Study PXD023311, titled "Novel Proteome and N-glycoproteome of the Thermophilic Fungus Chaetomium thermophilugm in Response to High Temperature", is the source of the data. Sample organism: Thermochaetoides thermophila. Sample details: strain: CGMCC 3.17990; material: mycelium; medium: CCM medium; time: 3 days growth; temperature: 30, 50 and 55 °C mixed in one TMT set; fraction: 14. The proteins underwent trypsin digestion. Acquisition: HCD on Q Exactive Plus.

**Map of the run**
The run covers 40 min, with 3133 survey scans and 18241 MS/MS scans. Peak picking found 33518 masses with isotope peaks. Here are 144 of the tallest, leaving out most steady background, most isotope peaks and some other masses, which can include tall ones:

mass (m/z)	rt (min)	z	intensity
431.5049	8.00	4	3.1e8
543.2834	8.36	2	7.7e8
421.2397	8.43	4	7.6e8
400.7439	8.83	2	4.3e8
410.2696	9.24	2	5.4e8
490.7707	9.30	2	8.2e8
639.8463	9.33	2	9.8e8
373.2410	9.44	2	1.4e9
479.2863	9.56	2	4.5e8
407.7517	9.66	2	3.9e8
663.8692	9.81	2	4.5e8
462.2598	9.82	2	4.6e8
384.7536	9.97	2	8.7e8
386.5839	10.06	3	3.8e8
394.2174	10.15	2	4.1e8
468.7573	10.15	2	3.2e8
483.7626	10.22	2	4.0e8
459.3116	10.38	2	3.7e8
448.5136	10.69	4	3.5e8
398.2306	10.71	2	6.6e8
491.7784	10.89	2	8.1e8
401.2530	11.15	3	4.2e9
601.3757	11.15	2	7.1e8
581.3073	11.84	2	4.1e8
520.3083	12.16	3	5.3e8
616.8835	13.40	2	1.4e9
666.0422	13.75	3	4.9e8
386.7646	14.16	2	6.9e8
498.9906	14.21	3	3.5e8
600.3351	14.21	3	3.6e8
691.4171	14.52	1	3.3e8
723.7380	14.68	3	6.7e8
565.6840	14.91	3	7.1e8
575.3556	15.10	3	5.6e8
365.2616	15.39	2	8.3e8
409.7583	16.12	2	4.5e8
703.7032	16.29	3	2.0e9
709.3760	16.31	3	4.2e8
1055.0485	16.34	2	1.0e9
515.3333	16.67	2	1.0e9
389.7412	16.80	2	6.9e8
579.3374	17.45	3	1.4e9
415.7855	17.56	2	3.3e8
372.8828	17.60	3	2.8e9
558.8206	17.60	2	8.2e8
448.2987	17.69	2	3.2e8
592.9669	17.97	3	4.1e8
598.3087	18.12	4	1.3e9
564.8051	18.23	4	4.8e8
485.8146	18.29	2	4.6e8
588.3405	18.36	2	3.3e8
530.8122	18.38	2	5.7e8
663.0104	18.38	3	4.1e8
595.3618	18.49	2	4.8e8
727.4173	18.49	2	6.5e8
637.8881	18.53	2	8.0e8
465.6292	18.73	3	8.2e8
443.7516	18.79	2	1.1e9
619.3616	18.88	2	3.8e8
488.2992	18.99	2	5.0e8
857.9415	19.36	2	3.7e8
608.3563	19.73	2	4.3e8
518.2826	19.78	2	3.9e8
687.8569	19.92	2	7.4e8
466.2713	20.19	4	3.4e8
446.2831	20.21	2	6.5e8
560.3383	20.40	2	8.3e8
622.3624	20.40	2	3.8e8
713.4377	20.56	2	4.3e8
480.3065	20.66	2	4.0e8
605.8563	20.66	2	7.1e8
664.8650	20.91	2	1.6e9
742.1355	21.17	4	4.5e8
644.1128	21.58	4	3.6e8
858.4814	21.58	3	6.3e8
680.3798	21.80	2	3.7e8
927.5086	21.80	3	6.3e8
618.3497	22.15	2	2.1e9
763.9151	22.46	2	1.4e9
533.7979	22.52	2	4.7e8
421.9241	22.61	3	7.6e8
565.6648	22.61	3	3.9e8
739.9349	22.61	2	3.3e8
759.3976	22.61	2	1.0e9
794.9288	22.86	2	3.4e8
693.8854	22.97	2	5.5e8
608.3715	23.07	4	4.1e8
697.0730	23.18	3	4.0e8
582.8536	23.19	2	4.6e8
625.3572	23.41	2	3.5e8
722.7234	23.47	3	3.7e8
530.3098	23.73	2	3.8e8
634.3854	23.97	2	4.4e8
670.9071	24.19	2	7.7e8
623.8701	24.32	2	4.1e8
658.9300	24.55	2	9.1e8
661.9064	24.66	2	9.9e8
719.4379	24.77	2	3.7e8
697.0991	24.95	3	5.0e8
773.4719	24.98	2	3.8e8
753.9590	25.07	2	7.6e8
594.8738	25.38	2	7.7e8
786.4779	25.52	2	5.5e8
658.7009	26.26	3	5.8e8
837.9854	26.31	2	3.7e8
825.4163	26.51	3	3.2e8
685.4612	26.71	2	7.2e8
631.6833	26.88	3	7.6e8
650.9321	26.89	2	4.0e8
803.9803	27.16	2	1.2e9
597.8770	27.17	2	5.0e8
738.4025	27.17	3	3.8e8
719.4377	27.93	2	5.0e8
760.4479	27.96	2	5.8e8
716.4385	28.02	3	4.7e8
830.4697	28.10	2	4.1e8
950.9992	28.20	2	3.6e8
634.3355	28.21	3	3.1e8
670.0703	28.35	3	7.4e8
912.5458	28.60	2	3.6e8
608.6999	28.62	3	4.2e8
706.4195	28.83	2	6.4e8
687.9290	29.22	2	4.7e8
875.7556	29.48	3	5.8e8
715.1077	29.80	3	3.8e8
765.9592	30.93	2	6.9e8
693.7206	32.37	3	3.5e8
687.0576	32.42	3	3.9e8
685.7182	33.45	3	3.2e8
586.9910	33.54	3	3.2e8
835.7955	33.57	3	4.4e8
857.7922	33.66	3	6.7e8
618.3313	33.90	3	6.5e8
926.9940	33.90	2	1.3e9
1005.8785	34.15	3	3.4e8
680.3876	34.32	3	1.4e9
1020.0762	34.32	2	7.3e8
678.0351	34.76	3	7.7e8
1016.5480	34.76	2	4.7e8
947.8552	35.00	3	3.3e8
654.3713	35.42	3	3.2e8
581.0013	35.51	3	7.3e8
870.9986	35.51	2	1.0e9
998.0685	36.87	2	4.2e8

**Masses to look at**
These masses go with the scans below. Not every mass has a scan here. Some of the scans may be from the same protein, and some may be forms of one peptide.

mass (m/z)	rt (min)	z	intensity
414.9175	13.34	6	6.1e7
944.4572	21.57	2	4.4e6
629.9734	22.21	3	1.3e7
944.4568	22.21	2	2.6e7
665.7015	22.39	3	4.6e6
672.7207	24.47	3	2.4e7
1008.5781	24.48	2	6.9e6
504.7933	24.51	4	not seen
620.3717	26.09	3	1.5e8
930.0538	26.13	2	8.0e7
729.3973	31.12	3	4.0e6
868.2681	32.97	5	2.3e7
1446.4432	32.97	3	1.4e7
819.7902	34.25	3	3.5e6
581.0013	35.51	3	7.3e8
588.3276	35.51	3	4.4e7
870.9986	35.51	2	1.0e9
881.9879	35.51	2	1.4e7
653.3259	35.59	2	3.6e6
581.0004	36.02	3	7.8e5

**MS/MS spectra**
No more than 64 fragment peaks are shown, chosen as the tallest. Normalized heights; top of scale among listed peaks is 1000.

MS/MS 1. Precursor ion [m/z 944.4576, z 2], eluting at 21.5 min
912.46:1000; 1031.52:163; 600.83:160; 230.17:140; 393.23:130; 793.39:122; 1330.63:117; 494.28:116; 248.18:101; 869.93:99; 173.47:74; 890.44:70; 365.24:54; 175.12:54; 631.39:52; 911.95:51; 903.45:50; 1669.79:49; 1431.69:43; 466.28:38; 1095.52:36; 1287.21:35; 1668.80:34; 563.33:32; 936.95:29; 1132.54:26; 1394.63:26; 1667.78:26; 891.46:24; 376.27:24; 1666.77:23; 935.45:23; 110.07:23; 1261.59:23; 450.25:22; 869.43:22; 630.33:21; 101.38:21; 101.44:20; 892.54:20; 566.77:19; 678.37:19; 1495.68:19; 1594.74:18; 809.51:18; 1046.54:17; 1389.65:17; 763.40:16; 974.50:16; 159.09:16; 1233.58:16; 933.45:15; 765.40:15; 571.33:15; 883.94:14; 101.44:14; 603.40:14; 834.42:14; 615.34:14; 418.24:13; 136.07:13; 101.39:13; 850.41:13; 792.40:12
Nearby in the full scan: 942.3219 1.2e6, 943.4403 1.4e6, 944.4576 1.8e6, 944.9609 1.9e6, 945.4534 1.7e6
Sequences that fit:
1. (+229.16)-YTPSN(+0.98)GM(+15.99)QAEQFLR [0.99]
Assigned peaks:
Imm-Y 136.07
y(1) 175.12
whole tag 230.17
a(1) 365.24
b(1) 393.23
y(3)-NH3 418.24
a(2) 466.28
b(2) 494.28
y(4) 563.33
b(4) 678.37
y(6) 763.40
a(5) 765.40
b(5) 793.39
b(6) 850.41
y(7) 891.46
precursor-CH4SO++ 912.46
b(7)-CH4SO 933.45
precursor-H2O++ 935.45
y(8)-CH4SO 974.50
y(9)-CH4SO 1031.52
y(9) 1095.52
b(9)-CH4SO 1132.54
y(11)-CH4SO 1233.58
b(10)-CH4SO 1261.59
y(12)-CH4SO 1330.63
b(11)-CH4SO 1389.65
y(12) 1394.63
y(13)-CH4SO 1431.69
y(13) 1495.68

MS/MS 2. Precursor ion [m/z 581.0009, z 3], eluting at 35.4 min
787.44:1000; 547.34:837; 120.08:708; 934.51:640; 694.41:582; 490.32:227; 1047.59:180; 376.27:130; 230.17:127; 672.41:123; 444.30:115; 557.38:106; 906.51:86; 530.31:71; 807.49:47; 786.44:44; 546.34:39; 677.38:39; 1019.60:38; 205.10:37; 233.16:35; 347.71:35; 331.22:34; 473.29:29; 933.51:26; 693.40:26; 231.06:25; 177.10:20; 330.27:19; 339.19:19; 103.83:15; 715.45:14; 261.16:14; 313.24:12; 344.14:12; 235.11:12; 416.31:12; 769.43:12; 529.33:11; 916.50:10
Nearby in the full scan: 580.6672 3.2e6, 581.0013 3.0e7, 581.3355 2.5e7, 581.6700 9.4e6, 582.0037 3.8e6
Sequences that fit:
1. (+229.16)-TIIDDFLFGNK(+229.16) [0.99]
Assigned peaks:
Imm-F 120.08
FG-CO internal 177.10
FG internal 205.10
whole tag 230.17
DD internal 231.06
FL-CO internal 233.16
FL internal 261.16
b(1) 331.22
y(4)-NH3++ 339.19
IDD internal 344.14
y(4)++ 347.71
y(1) 376.27
a(2) 416.31
b(2) 444.30
y(2)-NH3 473.29
y(2) 490.32
y(3)-H2O 529.33
y(3)-NH3 530.31
y(3) 547.34
b(3) 557.38
b(4) 672.41
y(4)-NH3 677.38
y(4) 694.41
b(5)-H2O 769.43
b(5) 787.44
y(5) 807.49
a(6) 906.51
b(6)-H2O 916.50
b(6) 934.51
a(7) 1019.60
b(7) 1047.59

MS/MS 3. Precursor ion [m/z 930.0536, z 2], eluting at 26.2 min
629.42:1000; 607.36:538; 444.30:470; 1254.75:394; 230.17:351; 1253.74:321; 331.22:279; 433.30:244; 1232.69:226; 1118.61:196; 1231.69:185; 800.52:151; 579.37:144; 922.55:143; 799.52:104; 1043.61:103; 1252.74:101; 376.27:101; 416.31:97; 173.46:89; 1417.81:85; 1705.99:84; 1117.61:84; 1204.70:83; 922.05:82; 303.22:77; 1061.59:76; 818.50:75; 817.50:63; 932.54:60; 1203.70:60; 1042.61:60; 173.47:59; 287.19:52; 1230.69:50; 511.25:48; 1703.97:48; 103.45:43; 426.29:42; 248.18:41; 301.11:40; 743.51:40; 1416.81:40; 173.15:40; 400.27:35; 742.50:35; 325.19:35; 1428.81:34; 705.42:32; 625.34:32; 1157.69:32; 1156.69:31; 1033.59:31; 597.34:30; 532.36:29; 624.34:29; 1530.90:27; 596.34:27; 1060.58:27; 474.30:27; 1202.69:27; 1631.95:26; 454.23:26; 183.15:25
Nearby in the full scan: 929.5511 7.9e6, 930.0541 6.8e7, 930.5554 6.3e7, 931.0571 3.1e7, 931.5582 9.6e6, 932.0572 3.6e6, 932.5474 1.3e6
Sequences that fit:
1. (+229.16)-TLYPINEGIPVGK(+229.16) [0.99]
Assigned peaks:
whole tag 230.17
NEG internal 301.11
a(1) 303.22
PIN internal 325.19
b(1) 331.22
y(1) 376.27
a(2) 416.31
b(2)-H2O 426.29
y(2) 433.30
b(2) 444.30
PINE internal 454.23
PINEG internal 511.25
y(3) 532.36
a(3) 579.37
b(3) 607.36
PINEGI internal 624.34
y(4) 629.42
y(5) 742.50
y(6) 799.52
b(5) 817.50
y(8) 1042.61
b(7) 1060.58
b(8) 1117.61
a(9) 1202.69
b(9) 1230.69
y(10) 1252.74

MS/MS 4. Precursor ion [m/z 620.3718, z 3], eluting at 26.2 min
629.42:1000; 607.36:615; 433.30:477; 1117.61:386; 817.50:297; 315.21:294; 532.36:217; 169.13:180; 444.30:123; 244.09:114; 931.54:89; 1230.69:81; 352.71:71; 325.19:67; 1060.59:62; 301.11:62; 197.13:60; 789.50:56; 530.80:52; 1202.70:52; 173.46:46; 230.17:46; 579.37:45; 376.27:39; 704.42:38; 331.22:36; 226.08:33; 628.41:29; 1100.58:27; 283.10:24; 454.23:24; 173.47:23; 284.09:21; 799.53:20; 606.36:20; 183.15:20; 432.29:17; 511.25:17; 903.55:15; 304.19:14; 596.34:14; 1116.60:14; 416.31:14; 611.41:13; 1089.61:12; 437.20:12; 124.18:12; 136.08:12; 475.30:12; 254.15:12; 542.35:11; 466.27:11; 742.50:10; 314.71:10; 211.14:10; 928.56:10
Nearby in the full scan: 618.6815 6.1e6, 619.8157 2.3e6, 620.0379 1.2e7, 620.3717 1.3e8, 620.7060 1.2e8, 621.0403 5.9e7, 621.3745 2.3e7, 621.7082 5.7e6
The same neutral mass as scan 3, at another charge and at about the same time. The peaks in common include scan 3's b(8), b(9), y(1), y(2), y(3), y(4), y(5) and y(6).
Sequences that fit:
1. (+229.16)-TLYPINEGIPVGK(+229.16) [0.99]
Assigned peaks:
Imm-Y 136.08
PV-CO internal 169.13
PI-CO internal 183.15
PV internal 197.13
PI internal 211.14
NE-H2O internal 226.08
whole tag 230.17
NE internal 244.09
PVG internal 254.15
NEG-H2O internal 283.10
NEG internal 301.11
y(4)++ 315.21
PIN internal 325.19
b(1) 331.22
y(1) 376.27
a(2) 416.31
y(2) 433.30
b(2) 444.30
PINE internal 454.23
PINEG internal 511.25
y(3) 532.36
a(3) 579.37
b(3) 607.36
y(4)-H2O 611.41
y(4) 629.42
b(4) 704.42
y(5) 742.50
a(5) 789.50
y(6) 799.53
b(5) 817.50
a(6) 903.55
y(7) 928.56
b(6) 931.54
b(7) 1060.59
a(8) 1089.61
b(8)-NH3 1100.58
b(8) 1117.61
a(9) 1202.70
b(9) 1230.69

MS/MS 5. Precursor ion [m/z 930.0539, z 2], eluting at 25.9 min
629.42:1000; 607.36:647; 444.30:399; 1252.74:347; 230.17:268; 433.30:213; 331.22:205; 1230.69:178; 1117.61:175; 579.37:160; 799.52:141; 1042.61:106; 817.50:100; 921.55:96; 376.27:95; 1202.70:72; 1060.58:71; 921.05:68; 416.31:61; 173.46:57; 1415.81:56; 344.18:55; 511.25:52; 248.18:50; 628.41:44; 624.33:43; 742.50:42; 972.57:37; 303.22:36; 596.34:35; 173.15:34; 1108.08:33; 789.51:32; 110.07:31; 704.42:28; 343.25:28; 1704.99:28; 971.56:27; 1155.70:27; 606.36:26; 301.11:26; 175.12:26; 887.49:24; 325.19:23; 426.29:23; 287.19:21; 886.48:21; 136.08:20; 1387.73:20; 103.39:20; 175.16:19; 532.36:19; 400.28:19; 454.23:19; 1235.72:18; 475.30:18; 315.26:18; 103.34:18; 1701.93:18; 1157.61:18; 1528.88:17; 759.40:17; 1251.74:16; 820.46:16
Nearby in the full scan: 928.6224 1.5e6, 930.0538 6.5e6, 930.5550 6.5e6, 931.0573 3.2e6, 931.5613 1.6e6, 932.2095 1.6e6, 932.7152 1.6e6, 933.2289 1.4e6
The same neutral mass as scan 4, at another charge and at about the same time. Recurring here: scan 4's b(8), b(9), y(1), y(2), y(3), y(4), y(5) and y(6).
Sequences that fit:
1. (+229.16)-TLYPINEGIPVGK(+229.16) [0.99]
Assigned peaks:
Imm-Y 136.08
whole tag 230.17
NEG internal 301.11
a(1) 303.22
PIN internal 325.19
b(1) 331.22
y(1) 376.27
a(2) 416.31
b(2)-H2O 426.29
y(2) 433.30
b(2) 444.30
PINE internal 454.23
PINEG internal 511.25
y(3) 532.36
a(3) 579.37
b(3) 607.36
PINEGI internal 624.33
y(4) 629.42
b(4) 704.42
y(5) 742.50
a(5) 789.51
y(6) 799.52
b(5) 817.50
precursor-H2O++ 921.05
precursor-NH3++ 921.55
y(8) 1042.61
b(7) 1060.58
b(8) 1117.61
y(9) 1155.70
a(9) 1202.70
b(9) 1230.69
y(10)-NH3 1235.72
y(10) 1252.74
y(11) 1415.81
y(12) 1528.88

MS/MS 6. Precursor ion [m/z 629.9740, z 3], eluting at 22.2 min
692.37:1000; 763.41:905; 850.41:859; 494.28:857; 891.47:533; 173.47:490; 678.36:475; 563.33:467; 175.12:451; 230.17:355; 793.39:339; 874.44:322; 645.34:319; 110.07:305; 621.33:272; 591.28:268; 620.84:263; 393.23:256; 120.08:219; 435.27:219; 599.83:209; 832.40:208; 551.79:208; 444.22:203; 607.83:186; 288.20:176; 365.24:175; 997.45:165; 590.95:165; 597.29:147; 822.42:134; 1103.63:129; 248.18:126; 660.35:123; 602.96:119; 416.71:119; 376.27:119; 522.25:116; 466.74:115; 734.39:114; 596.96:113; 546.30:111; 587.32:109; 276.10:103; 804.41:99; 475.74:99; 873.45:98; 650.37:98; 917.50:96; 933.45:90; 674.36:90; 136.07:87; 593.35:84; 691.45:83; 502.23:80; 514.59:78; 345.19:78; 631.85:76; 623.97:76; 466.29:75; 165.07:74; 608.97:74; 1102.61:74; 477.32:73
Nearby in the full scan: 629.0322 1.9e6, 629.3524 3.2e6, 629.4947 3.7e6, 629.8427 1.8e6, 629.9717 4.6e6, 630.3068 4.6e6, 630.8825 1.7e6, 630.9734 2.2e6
The same neutral mass as scan 1, in a different charge state. Recurring here: that scan's b(2), b(4), b(5), b(6), y(1), y(4), y(6) and y(7).
Sequences that fit:
1. (+229.16)-YTPSN(+0.98)GM(+15.99)QAEQFLR [0.99]
Assigned peaks:
Imm-F 120.08
Imm-Y 136.07
y(1) 175.12
whole tag 230.17
M(+15.99)Q internal 276.10
y(2) 288.20
a(1) 365.24
b(1) 393.23
y(3) 435.27
a(2) 466.29
b(2) 494.28
y(4)-NH3 546.30
y(4) 563.33
precursor-H2O+++ 623.97
a(4) 650.37
b(4)-H2O 660.35
y(5)-H2O 674.36
b(4) 678.36
y(5) 692.37
y(6) 763.41
b(5) 793.39
a(6) 822.42
b(6)-H2O 832.40
b(6) 850.41
y(7)-H2O 873.45
y(7)-NH3 874.44
y(7) 891.47
b(7)-CH4SO 933.45
b(7) 997.45

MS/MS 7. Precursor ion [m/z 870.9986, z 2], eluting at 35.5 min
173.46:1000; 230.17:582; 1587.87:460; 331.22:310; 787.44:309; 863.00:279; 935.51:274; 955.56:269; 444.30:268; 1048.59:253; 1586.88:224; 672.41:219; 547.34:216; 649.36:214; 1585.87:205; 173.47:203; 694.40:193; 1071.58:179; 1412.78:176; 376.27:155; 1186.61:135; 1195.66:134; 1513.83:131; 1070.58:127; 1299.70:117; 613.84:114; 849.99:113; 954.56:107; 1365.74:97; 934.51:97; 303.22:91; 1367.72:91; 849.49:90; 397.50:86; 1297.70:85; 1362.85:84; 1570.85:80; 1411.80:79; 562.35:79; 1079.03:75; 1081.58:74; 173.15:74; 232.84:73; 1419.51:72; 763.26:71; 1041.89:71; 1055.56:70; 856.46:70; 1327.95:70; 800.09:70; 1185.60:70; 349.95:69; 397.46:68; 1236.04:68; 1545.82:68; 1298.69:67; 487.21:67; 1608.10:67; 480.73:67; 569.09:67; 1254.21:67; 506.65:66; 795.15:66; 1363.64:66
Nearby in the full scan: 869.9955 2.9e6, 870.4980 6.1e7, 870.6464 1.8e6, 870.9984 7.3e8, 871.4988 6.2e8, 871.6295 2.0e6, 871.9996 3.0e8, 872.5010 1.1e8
The same neutral mass as scan 2, at another charge and at about the same time. The peaks in common include scan 2's b(1), b(2), b(4), b(5), b(6), y(1), y(3) and y(4).
Sequences that fit:
1. (+229.16)-TIIDDFLFGNK(+229.16) [0.99]
Assigned peaks:
whole tag 230.17
a(1) 303.22
b(1) 331.22
y(1) 376.27
b(2) 444.30
y(3) 547.34
y(9)++ 649.36
b(4) 672.41
y(4) 694.40
b(5) 787.44
b(6) 934.51
y(6) 954.56
y(9) 1297.70
b(10) 1365.74

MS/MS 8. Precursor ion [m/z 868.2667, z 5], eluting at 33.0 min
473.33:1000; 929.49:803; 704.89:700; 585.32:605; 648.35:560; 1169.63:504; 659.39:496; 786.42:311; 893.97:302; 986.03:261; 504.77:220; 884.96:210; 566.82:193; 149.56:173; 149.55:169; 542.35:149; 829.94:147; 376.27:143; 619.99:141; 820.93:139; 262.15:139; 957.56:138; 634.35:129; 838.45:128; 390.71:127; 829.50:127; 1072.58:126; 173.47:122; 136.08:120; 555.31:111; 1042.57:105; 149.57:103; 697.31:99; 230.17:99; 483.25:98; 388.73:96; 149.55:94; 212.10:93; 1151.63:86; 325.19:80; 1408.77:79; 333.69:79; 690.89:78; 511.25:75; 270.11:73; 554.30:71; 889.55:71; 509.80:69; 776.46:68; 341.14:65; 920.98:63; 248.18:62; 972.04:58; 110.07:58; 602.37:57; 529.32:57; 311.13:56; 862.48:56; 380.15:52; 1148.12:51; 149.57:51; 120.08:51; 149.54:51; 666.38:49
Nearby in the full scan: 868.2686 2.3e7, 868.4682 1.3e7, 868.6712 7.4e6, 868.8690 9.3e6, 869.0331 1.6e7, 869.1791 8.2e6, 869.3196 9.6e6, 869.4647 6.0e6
Sequences that fit:
1. (+229.16)-ALQPHIENYIYSQAILQTVSNPSGSLLPN(+0.98)GAGLGEPK(+229.16) with an M+1 precursor [0.90]
Assigned peaks:
Imm-H 110.07
Imm-Y 136.08
NP internal 212.10
whole tag 230.17
PN(+0.98)G internal 270.11
PN(+0.98)GA internal 341.14
y(1) 376.27
b(5)++ 388.73
y(2) 473.33
b(7)++ 509.80
PN(+0.98)GAGL internal 511.25
b(3) 542.35
PSGSLL internal 555.31
b(8)++ 566.82
y(10)++ 585.32
y(3) 602.37
b(9)++ 648.35
y(4) 659.39
b(10)++ 704.89
b(5) 776.46
b(11)++ 786.42
b(12)-H2O++ 820.93
b(12)++ 829.94
y(16)++ 862.48
b(13)-H2O++ 884.96
b(6) 889.55
b(13)++ 893.97
b(14)-NH3++ 920.98
b(14)++ 929.49
y(8) 957.56
b(15)++ 986.03
b(16)++ 1042.57
y(9) 1072.58
b(18)-H2O++ 1148.12
y(10)-H2O 1151.63
y(10) 1169.63
b(10) 1408.77

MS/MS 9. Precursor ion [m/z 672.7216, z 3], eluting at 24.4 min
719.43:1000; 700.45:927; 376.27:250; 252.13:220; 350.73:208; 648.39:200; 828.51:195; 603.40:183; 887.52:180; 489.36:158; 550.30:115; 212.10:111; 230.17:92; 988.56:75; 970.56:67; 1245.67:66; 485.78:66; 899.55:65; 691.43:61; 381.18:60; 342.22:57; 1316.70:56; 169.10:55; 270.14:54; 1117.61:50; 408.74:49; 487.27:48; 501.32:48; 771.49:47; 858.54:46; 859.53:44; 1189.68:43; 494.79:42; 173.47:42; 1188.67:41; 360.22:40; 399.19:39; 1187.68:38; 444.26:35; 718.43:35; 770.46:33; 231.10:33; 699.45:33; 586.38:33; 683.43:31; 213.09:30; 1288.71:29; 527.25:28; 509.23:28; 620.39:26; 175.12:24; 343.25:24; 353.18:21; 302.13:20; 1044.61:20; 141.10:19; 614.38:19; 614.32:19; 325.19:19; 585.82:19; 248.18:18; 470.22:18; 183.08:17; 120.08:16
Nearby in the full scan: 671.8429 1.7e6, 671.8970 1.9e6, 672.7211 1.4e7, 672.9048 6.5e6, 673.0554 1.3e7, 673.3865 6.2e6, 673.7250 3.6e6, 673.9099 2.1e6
Sequences that fit:
1. (+229.16)-IGTFAPATEAGAPNIK(+229.16) [0.99]
Assigned peaks:
Imm-F 120.08
AP-CO internal 141.10
AP internal 169.10
PN internal 212.10
TE-H2O internal 213.09
whole tag 230.17
TE internal 231.10
PAT-H2O internal 252.13
PAT internal 270.14
ATE internal 302.13
PNI internal 325.19
y(4)-NH3++ 342.22
b(1) 343.25
y(4)++ 350.73
y(1) 376.27
PATE internal 399.19
PATEA internal 470.22
y(2) 489.36
b(3) 501.32
PATEAG internal 527.25
y(3)-NH3 586.38
y(3) 603.40
a(4) 620.39
b(4) 648.39
y(4)-NH3 683.43
a(5) 691.43
y(4) 700.45
b(5) 719.43
y(5) 771.49
y(6) 828.51
b(7) 887.52
y(7) 899.55
b(8)-H2O 970.56
b(8) 988.56
b(9) 1117.61
b(11) 1245.67
a(12) 1288.71
b(12) 1316.70

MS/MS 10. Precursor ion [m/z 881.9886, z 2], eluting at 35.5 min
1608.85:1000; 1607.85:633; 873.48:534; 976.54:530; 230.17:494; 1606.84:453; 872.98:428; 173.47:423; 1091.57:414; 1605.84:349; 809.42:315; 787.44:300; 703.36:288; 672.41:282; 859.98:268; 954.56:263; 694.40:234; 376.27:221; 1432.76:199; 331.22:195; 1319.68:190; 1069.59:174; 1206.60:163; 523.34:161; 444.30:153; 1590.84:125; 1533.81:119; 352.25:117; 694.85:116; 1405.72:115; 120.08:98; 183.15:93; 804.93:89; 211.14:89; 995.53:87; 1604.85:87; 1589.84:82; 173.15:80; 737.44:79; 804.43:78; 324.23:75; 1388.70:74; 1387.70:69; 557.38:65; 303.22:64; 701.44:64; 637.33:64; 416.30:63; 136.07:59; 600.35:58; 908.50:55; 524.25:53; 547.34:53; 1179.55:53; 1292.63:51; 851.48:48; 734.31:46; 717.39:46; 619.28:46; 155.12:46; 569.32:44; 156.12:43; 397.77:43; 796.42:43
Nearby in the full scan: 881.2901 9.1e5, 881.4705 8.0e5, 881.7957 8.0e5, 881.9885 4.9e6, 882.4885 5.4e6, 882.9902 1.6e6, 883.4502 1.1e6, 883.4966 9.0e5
Against scan 7, this peptide measures about 21.98 Da heavier. The peaks in common include that scan's b(1), b(2), b(4), y(1), y(3) and y(6). Shifted by that mass: that scan's b(5) to 809.42, b(10) to 1387.70, y(9) to 1319.68.
Sequences that fit:
1. (+229.16)-TIIDDFLFGNK(+229.16) plus a sodium ion in place of a proton (+21.982 Da), site not determined [0.90]
Assigned peaks:
Imm-F 120.08
whole tag 230.17
a(1) 303.22
b(1) 331.22
y(1) 376.27
a(2) 416.30
b(2) 444.30
y(3) 547.34
b(3) 557.38
b(4) 672.41
b(5) 809.42
precursor-H2O++ 872.98
precursor-NH3++ 873.48
y(6) 954.56
y(7) 1091.57
y(8) 1206.60
y(9) 1319.68
b(10) 1387.70
b(10) 13C 1388.70
y(10) 1432.76

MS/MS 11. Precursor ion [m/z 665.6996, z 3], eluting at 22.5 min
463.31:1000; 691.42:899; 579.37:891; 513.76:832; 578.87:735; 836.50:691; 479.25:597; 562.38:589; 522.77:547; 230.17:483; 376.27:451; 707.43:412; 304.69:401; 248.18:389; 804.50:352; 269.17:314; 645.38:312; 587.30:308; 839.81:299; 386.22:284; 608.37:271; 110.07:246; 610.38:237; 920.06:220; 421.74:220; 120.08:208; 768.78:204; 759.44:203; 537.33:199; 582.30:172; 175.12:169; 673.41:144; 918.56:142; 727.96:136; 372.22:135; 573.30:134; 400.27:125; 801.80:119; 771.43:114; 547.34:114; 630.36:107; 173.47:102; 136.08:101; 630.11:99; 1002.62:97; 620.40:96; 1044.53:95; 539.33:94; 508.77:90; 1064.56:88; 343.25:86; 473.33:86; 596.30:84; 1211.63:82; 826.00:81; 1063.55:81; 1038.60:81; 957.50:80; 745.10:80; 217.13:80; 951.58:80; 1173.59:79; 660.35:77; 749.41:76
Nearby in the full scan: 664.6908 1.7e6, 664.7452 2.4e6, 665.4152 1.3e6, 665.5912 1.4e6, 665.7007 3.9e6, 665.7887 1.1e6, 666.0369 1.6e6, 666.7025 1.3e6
Sequences that fit:
1. (+229.16)-AVHAYADSFIEVSK(+229.16) [0.99]
Assigned peaks:
Imm-H 110.07
Imm-F 120.08
Imm-Y 136.08
whole tag 230.17
b(3)++ 269.17
b(4)++ 304.69
y(1) 376.27
b(5)++ 386.22
b(2) 400.27
b(6)++ 421.74
y(2) 463.31
b(7)++ 479.25
b(8)-H2O++ 513.76
b(8)++ 522.77
b(3) 537.33
y(3) 562.38
b(9)-H2O++ 587.30
b(9)++ 596.30
b(4) 608.37
y(4)-H2O 673.41
y(4) 691.42
b(5) 771.43
y(5) 804.50
y(6) 951.58
b(7) 957.50
y(7) 1038.60
b(8) 1044.53
b(9)-H2O 1173.59

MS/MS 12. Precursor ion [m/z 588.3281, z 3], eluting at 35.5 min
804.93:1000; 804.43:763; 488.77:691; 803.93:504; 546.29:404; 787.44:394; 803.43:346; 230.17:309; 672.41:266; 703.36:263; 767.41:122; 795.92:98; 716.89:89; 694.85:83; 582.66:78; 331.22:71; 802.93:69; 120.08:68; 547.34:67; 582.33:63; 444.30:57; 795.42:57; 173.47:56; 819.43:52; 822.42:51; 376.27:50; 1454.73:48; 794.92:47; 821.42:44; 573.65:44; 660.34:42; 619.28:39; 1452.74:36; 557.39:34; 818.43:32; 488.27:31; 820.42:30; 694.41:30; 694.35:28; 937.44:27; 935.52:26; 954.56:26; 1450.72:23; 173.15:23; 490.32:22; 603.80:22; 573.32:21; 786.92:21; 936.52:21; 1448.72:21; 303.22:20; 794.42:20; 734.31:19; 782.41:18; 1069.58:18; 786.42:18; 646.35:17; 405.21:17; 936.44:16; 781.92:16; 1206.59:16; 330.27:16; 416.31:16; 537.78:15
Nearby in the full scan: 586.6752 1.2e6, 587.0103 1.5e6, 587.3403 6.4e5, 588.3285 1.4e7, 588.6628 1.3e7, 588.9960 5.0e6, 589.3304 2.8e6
The same neutral mass as scan 10, at another charge and at about the same time. Recurring here: that scan's b(1), b(2), b(3), b(4), y(1), y(3), y(6) and y(8).
Sequences that fit:
1. (+229.16)-TIIDDFLFGNK(+229.16), carrying a sodium ion in place of a proton (+21.982 Da) at an undetermined site [0.90]
Assigned peaks:
Imm-F 120.08
whole tag 230.17
a(1) 303.22
b(1) 331.22
y(1) 376.27
a(2) 416.31
b(2) 444.30
y(2) 490.32
y(7)-NH3++ 537.78
y(7)++ 546.29
y(3) 547.34
b(3) 557.39
precursor-H2O+++ 582.33
precursor-NH3+++ 582.66
y(8)++ 603.80
y(9)++ 660.34
b(4) 672.41
y(10)++ 716.89
y(6) 954.56
b(7) 1069.58
y(8) 1206.59

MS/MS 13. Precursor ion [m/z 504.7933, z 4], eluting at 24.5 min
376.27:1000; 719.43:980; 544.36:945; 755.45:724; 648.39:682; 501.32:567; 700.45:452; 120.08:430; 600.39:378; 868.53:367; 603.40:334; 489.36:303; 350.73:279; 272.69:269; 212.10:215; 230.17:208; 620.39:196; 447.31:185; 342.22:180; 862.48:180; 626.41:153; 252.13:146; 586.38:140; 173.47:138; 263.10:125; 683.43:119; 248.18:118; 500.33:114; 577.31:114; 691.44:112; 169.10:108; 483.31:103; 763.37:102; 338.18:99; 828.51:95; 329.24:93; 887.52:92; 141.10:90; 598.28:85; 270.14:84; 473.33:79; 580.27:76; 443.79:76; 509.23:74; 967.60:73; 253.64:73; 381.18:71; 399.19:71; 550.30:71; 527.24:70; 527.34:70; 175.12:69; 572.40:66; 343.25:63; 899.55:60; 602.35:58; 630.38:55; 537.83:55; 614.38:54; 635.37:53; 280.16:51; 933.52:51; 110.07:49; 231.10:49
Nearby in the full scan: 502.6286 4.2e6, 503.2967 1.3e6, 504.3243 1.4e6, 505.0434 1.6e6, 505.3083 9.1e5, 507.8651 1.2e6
The same neutral mass as scan 9, at another charge and at about the same time. Shared peaks include that scan's b(7), y(1), y(2), y(3), y(4), y(4)++, y(6) and y(7).
Sequences that fit:
1. (+229.16)-IGTFAPATEAGAPNIK(+229.16) [0.99]
Assigned peaks:
Imm-F 120.08
AP-CO internal 141.10
AP internal 169.10
PN internal 212.10
whole tag 230.17
TE internal 231.10
PAT-H2O internal 252.13
PAT internal 270.14
y(4)-NH3++ 342.22
b(1) 343.25
y(4)++ 350.73
y(1) 376.27
PATE internal 399.19
a(3) 473.33
b(3)-H2O 483.31
y(2) 489.36
b(3) 501.32
PATEAG internal 527.24
y(3)-NH3 586.38
y(3) 603.40
a(4) 620.39
b(4)-H2O 630.38
b(4) 648.39
y(4)-NH3 683.43
a(5) 691.44
y(4) 700.45
b(5) 719.43
y(6) 828.51
b(7) 887.52
y(7) 899.55

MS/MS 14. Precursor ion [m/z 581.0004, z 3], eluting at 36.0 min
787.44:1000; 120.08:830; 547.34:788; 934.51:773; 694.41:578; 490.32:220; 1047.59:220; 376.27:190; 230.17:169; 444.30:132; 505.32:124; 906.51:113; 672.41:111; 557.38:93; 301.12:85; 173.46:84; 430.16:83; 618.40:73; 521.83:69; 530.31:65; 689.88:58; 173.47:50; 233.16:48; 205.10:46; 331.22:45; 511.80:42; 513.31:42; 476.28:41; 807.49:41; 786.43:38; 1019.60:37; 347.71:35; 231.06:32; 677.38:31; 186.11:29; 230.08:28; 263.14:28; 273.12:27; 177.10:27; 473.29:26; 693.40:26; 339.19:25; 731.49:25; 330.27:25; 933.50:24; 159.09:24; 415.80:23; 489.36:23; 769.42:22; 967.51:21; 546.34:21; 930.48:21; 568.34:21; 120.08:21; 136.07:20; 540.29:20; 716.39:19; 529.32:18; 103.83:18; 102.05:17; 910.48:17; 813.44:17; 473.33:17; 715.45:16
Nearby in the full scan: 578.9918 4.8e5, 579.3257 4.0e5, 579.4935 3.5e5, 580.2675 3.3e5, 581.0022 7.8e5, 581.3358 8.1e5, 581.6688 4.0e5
The same precursor as scan 2. Recurring here: that scan's b(6), b(7), y(1), y(2), y(3), y(4), y(4)++ and y(5).
Sequences that fit:
1. (+229.16)-TIIDDFLFGNK(+229.16) [0.99]
Assigned peaks:
Imm-F 120.08
FG-CO internal 177.10
FG internal 205.10
whole tag 230.17
DD internal 231.06
b(1) 331.22
y(4)-NH3++ 339.19
y(4)++ 347.71
y(1) 376.27
b(2) 444.30
y(2)-NH3 473.29
y(2) 490.32
y(3)-H2O 529.32
y(3)-NH3 530.31
y(3) 547.34
b(3) 557.38
b(4) 672.41
y(4)-NH3 677.38
y(4) 694.41
b(5)-H2O 769.42
b(5) 787.44
y(5) 807.49
a(6) 906.51
b(6) 934.51
a(7) 1019.60
b(7) 1047.59

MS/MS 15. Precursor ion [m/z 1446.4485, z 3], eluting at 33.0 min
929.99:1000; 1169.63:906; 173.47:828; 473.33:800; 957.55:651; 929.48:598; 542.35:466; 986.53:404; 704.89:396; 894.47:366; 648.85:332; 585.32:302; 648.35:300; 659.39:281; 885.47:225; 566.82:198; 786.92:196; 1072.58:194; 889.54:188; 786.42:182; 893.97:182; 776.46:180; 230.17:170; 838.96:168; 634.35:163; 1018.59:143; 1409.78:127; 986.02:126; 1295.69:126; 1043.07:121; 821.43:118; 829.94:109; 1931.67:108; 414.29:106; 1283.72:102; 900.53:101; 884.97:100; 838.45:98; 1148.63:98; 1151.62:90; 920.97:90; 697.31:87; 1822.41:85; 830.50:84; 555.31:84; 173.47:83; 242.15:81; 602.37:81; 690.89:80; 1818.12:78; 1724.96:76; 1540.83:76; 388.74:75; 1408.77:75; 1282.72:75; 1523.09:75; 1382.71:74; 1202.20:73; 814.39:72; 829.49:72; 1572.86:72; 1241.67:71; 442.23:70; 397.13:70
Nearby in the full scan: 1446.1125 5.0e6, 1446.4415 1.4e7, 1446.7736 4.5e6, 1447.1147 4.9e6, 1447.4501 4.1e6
Sequences that fit:
1. (+229.16)-ALQPHIENYIYSQAILQTVSNPSGSLLPN(+0.98)GAGLGEPK(+229.16) with an M+1 precursor [0.90]
Assigned peaks:
whole tag 230.17
LQ internal 242.15
b(5)++ 388.74
b(2) 414.29
PSGSL internal 442.23
y(2) 473.33
b(3) 542.35
PSGSLL internal 555.31
b(8)++ 566.82
y(10)++ 585.32
y(3) 602.37
b(9)++ 648.35
b(9)++ 13C 648.85
y(4) 659.39
b(10)++ 704.89
b(5) 776.46
b(11)++ 786.42
b(11)++ 13C 786.92
b(12)-NH3++ 821.43
y(6) 829.49
b(12)++ 829.94
y(6) 13C 830.50
b(13)-H2O++ 884.97
b(13)-H2O++ 13C 885.47
b(6) 889.54
b(13)++ 893.97
b(13)++ 13C 894.47
y(7) 900.53
b(14)-NH3++ 920.97
b(14)++ 929.48
b(14)++ 13C 929.99
y(8) 957.55
b(15)++ 986.02
b(15)++ 13C 986.53
b(7) 1018.59
y(9) 1072.58
y(10)-H2O 1151.62
y(10) 1169.63
b(20)-NH3++ 1241.67
y(11) 1282.72
y(11) 13C 1283.72
b(9) 1295.69
b(10) 1408.77
b(10) 13C 1409.78

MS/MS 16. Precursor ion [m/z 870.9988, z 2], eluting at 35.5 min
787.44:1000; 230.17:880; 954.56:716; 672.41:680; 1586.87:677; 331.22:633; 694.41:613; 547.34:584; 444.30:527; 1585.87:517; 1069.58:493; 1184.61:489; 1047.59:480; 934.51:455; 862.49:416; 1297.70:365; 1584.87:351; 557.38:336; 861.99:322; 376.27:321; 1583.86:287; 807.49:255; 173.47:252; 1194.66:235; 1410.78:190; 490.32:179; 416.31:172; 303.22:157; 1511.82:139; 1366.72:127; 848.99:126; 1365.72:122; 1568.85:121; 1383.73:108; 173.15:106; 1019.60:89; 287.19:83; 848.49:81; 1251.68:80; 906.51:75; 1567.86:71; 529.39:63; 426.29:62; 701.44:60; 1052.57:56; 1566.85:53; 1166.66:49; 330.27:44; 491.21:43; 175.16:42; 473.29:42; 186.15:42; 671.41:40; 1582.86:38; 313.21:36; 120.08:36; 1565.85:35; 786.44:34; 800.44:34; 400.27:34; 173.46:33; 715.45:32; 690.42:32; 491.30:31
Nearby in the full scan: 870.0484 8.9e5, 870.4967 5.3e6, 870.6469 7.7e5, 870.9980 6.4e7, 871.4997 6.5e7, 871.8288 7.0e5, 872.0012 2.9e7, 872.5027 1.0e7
Same precursor as scan 7 and at about the same time. Recurring here: that scan's b(5), b(6), b(10), y(1), y(3), y(4), y(6) and y(9).
Sequences that fit:
1. (+229.16)-TIIDDFLFGNK(+229.16) [0.99]
Assigned peaks:
Imm-F 120.08
whole tag 230.17
a(1) 303.22
b(1) 331.22
y(1) 376.27
a(2) 416.31
b(2)-H2O 426.29
b(2) 444.30
y(2)-NH3 473.29
y(2) 490.32
IDDF internal 491.21
a(3) 529.39
y(3) 547.34
b(3) 557.38
b(4) 672.41
y(4) 694.41
b(5) 787.44
y(5) 807.49
precursor-H2O++ 861.99
precursor-NH3++ 862.49
a(6) 906.51
b(6) 934.51
y(6) 954.56
a(7) 1019.60
b(7) 1047.59
y(7)-NH3 1052.57
y(7) 1069.58
a(8) 1166.66
y(8) 1184.61
b(8) 1194.66
b(9) 1251.68
y(9) 1297.70
b(10) 1365.72
b(10) 13C 1366.72
y(10) 1410.78

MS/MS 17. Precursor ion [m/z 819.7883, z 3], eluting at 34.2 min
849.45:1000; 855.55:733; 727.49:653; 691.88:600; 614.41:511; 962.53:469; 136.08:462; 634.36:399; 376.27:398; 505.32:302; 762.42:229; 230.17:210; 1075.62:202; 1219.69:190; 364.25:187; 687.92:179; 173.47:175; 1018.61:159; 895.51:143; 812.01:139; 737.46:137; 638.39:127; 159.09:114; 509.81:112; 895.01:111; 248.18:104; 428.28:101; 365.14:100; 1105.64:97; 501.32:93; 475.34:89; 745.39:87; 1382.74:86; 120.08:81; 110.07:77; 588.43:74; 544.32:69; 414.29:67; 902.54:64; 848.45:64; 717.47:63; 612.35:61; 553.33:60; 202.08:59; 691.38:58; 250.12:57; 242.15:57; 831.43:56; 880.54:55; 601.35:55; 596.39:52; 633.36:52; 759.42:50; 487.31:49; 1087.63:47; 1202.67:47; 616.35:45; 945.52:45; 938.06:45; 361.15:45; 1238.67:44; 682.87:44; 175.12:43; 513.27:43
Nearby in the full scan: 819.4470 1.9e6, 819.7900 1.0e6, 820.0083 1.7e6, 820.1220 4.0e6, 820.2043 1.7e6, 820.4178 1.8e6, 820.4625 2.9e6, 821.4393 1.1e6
Sequences that fit:
1. (+229.16)-AISLIQYSNYLISQEQ(+0.98)K(+229.16) [0.99]
Assigned peaks:
Imm-Y 136.08
SN internal 202.08
whole tag 230.17
IQ internal 242.15
YSN internal 365.14
y(1) 376.27
b(2) 414.29
y(2)-H2O 487.31
b(3) 501.32
y(2) 505.32
b(4)-H2O 596.39
b(4) 614.41
y(3)-H2O 616.35
y(3) 634.36
b(5) 727.49
y(4)-NH3 745.39
y(4) 762.42
y(5)-H2O 831.43
y(5) 849.45
b(6) 855.55
y(6)-NH3 945.52
y(6) 962.53
b(7) 1018.61
y(7) 1075.62
b(8)-H2O 1087.63
b(8) 1105.64
b(9) 1219.69
y(8) 1238.67
b(10) 1382.74

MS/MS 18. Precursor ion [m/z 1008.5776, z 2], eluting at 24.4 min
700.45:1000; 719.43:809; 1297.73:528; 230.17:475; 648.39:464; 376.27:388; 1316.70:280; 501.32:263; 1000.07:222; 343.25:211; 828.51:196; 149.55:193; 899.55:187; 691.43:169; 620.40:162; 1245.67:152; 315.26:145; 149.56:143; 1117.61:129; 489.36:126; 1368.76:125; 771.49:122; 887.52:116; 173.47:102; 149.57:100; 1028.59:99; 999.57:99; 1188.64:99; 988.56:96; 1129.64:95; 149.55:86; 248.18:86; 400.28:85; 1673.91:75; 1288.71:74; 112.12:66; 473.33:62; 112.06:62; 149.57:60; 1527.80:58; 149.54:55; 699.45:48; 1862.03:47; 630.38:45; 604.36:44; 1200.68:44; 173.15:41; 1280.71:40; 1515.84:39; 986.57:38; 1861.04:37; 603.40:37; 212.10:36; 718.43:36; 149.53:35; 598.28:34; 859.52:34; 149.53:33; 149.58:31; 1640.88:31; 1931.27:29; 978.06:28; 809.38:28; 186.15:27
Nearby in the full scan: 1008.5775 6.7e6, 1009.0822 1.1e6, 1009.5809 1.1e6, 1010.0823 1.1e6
The same neutral mass as scan 9, in a different charge state and at about the same time. Recurring here: that scan's b(12), y(1), y(2), y(3), y(4), y(5), y(6) and y(7).
Sequences that fit:
1. (+229.16)-IGTFAPATEAGAPNIK(+229.16) [0.99]
Assigned peaks:
PN internal 212.10
whole tag 230.17
a(1) 315.26
b(1) 343.25
y(1) 376.27
b(2) 400.28
a(3) 473.33
y(2) 489.36
b(3) 501.32
y(3) 603.40
a(4) 620.40
b(4)-H2O 630.38
b(4) 648.39
a(5) 691.43
y(4) 700.45
b(5) 719.43
y(5) 771.49
y(6) 828.51
a(7) 859.52
b(7) 887.52
y(7) 899.55
b(8) 988.56
precursor-H2O++ 999.57
precursor-NH3++ 1000.07
y(8) 1028.59
b(9) 1117.61
y(9) 1129.64
b(10) 1188.64
y(10) 1200.68
b(11) 1245.67
y(11)-NH3 1280.71
a(12) 1288.71
y(11) 1297.73
b(12) 1316.70
y(12) 1368.76
y(13) 1515.84
b(14) 1527.80
b(15) 1640.88
y(15) 1673.91

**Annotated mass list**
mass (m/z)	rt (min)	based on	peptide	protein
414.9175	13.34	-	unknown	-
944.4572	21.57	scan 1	(+229.16)-YTPSN(+0.98)GM(+15.99)QAEQFLR	Glucoamylase (G0S3E5)
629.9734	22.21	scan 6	(+229.16)-YTPSN(+0.98)GM(+15.99)QAEQFLR	Glucoamylase (G0S3E5)
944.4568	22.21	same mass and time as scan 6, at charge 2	(+229.16)-YTPSN(+0.98)GM(+15.99)QAEQFLR	Glucoamylase (G0S3E5)
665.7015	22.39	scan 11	(+229.16)-AVHAYADSFIEVSK(+229.16)	Glucoamylase (G0S3E5)
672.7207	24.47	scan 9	(+229.16)-IGTFAPATEAGAPNIK(+229.16)	Glucoamylase (G0S3E5)
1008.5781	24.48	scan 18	(+229.16)-IGTFAPATEAGAPNIK(+229.16)	Glucoamylase (G0S3E5)
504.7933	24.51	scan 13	(+229.16)-IGTFAPATEAGAPNIK(+229.16)	Glucoamylase (G0S3E5)
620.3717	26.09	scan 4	(+229.16)-TLYPINEGIPVGK(+229.16)	Glucoamylase (G0S3E5)
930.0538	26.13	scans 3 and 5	(+229.16)-TLYPINEGIPVGK(+229.16)	Glucoamylase (G0S3E5)
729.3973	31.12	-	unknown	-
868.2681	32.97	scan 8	(+229.16)-ALQPHIENYIYSQAILQTVSNPSGSLLPN(+0.98)GAGLGEPK(+229.16) with an M+1 precursor	Glucoamylase (G0S3E5)
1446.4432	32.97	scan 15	(+229.16)-ALQPHIENYIYSQAILQTVSNPSGSLLPN(+0.98)GAGLGEPK(+229.16) with an M+1 precursor	Glucoamylase (G0S3E5)
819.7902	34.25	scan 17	(+229.16)-AISLIQYSNYLISQEQ(+0.98)K(+229.16)	Glucoamylase (G0S3E5)
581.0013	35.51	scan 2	(+229.16)-TIIDDFLFGNK(+229.16)	Glucoamylase (G0S3E5)
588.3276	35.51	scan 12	(+229.16)-TIIDDFLFGNK(+229.16) with a sodium ion in place of a proton (+21.982 Da); the site is not settled	Glucoamylase (G0S3E5)
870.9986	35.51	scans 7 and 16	(+229.16)-TIIDDFLFGNK(+229.16)	Glucoamylase (G0S3E5)
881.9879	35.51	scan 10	(+229.16)-TIIDDFLFGNK(+229.16) + a sodium ion in place of a proton (+21.982 Da) (site open)	Glucoamylase (G0S3E5)
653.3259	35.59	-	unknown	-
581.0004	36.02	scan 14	(+229.16)-TIIDDFLFGNK(+229.16)	Glucoamylase (G0S3E5)

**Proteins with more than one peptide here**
- Scans 1, 2, 3, 4, 5, 6, 7, 8, 9, 10, 11, 12, 13, 14, 15, 16, 17 and 18: 7 peptides of Glucoamylase (CTHT_0020730, G0S3E5, Chaetomium thermophilum). These scans cover residues 119-166, 190-206, 351-363, 440-453, 455-468 and 524-539 of its 663 residues.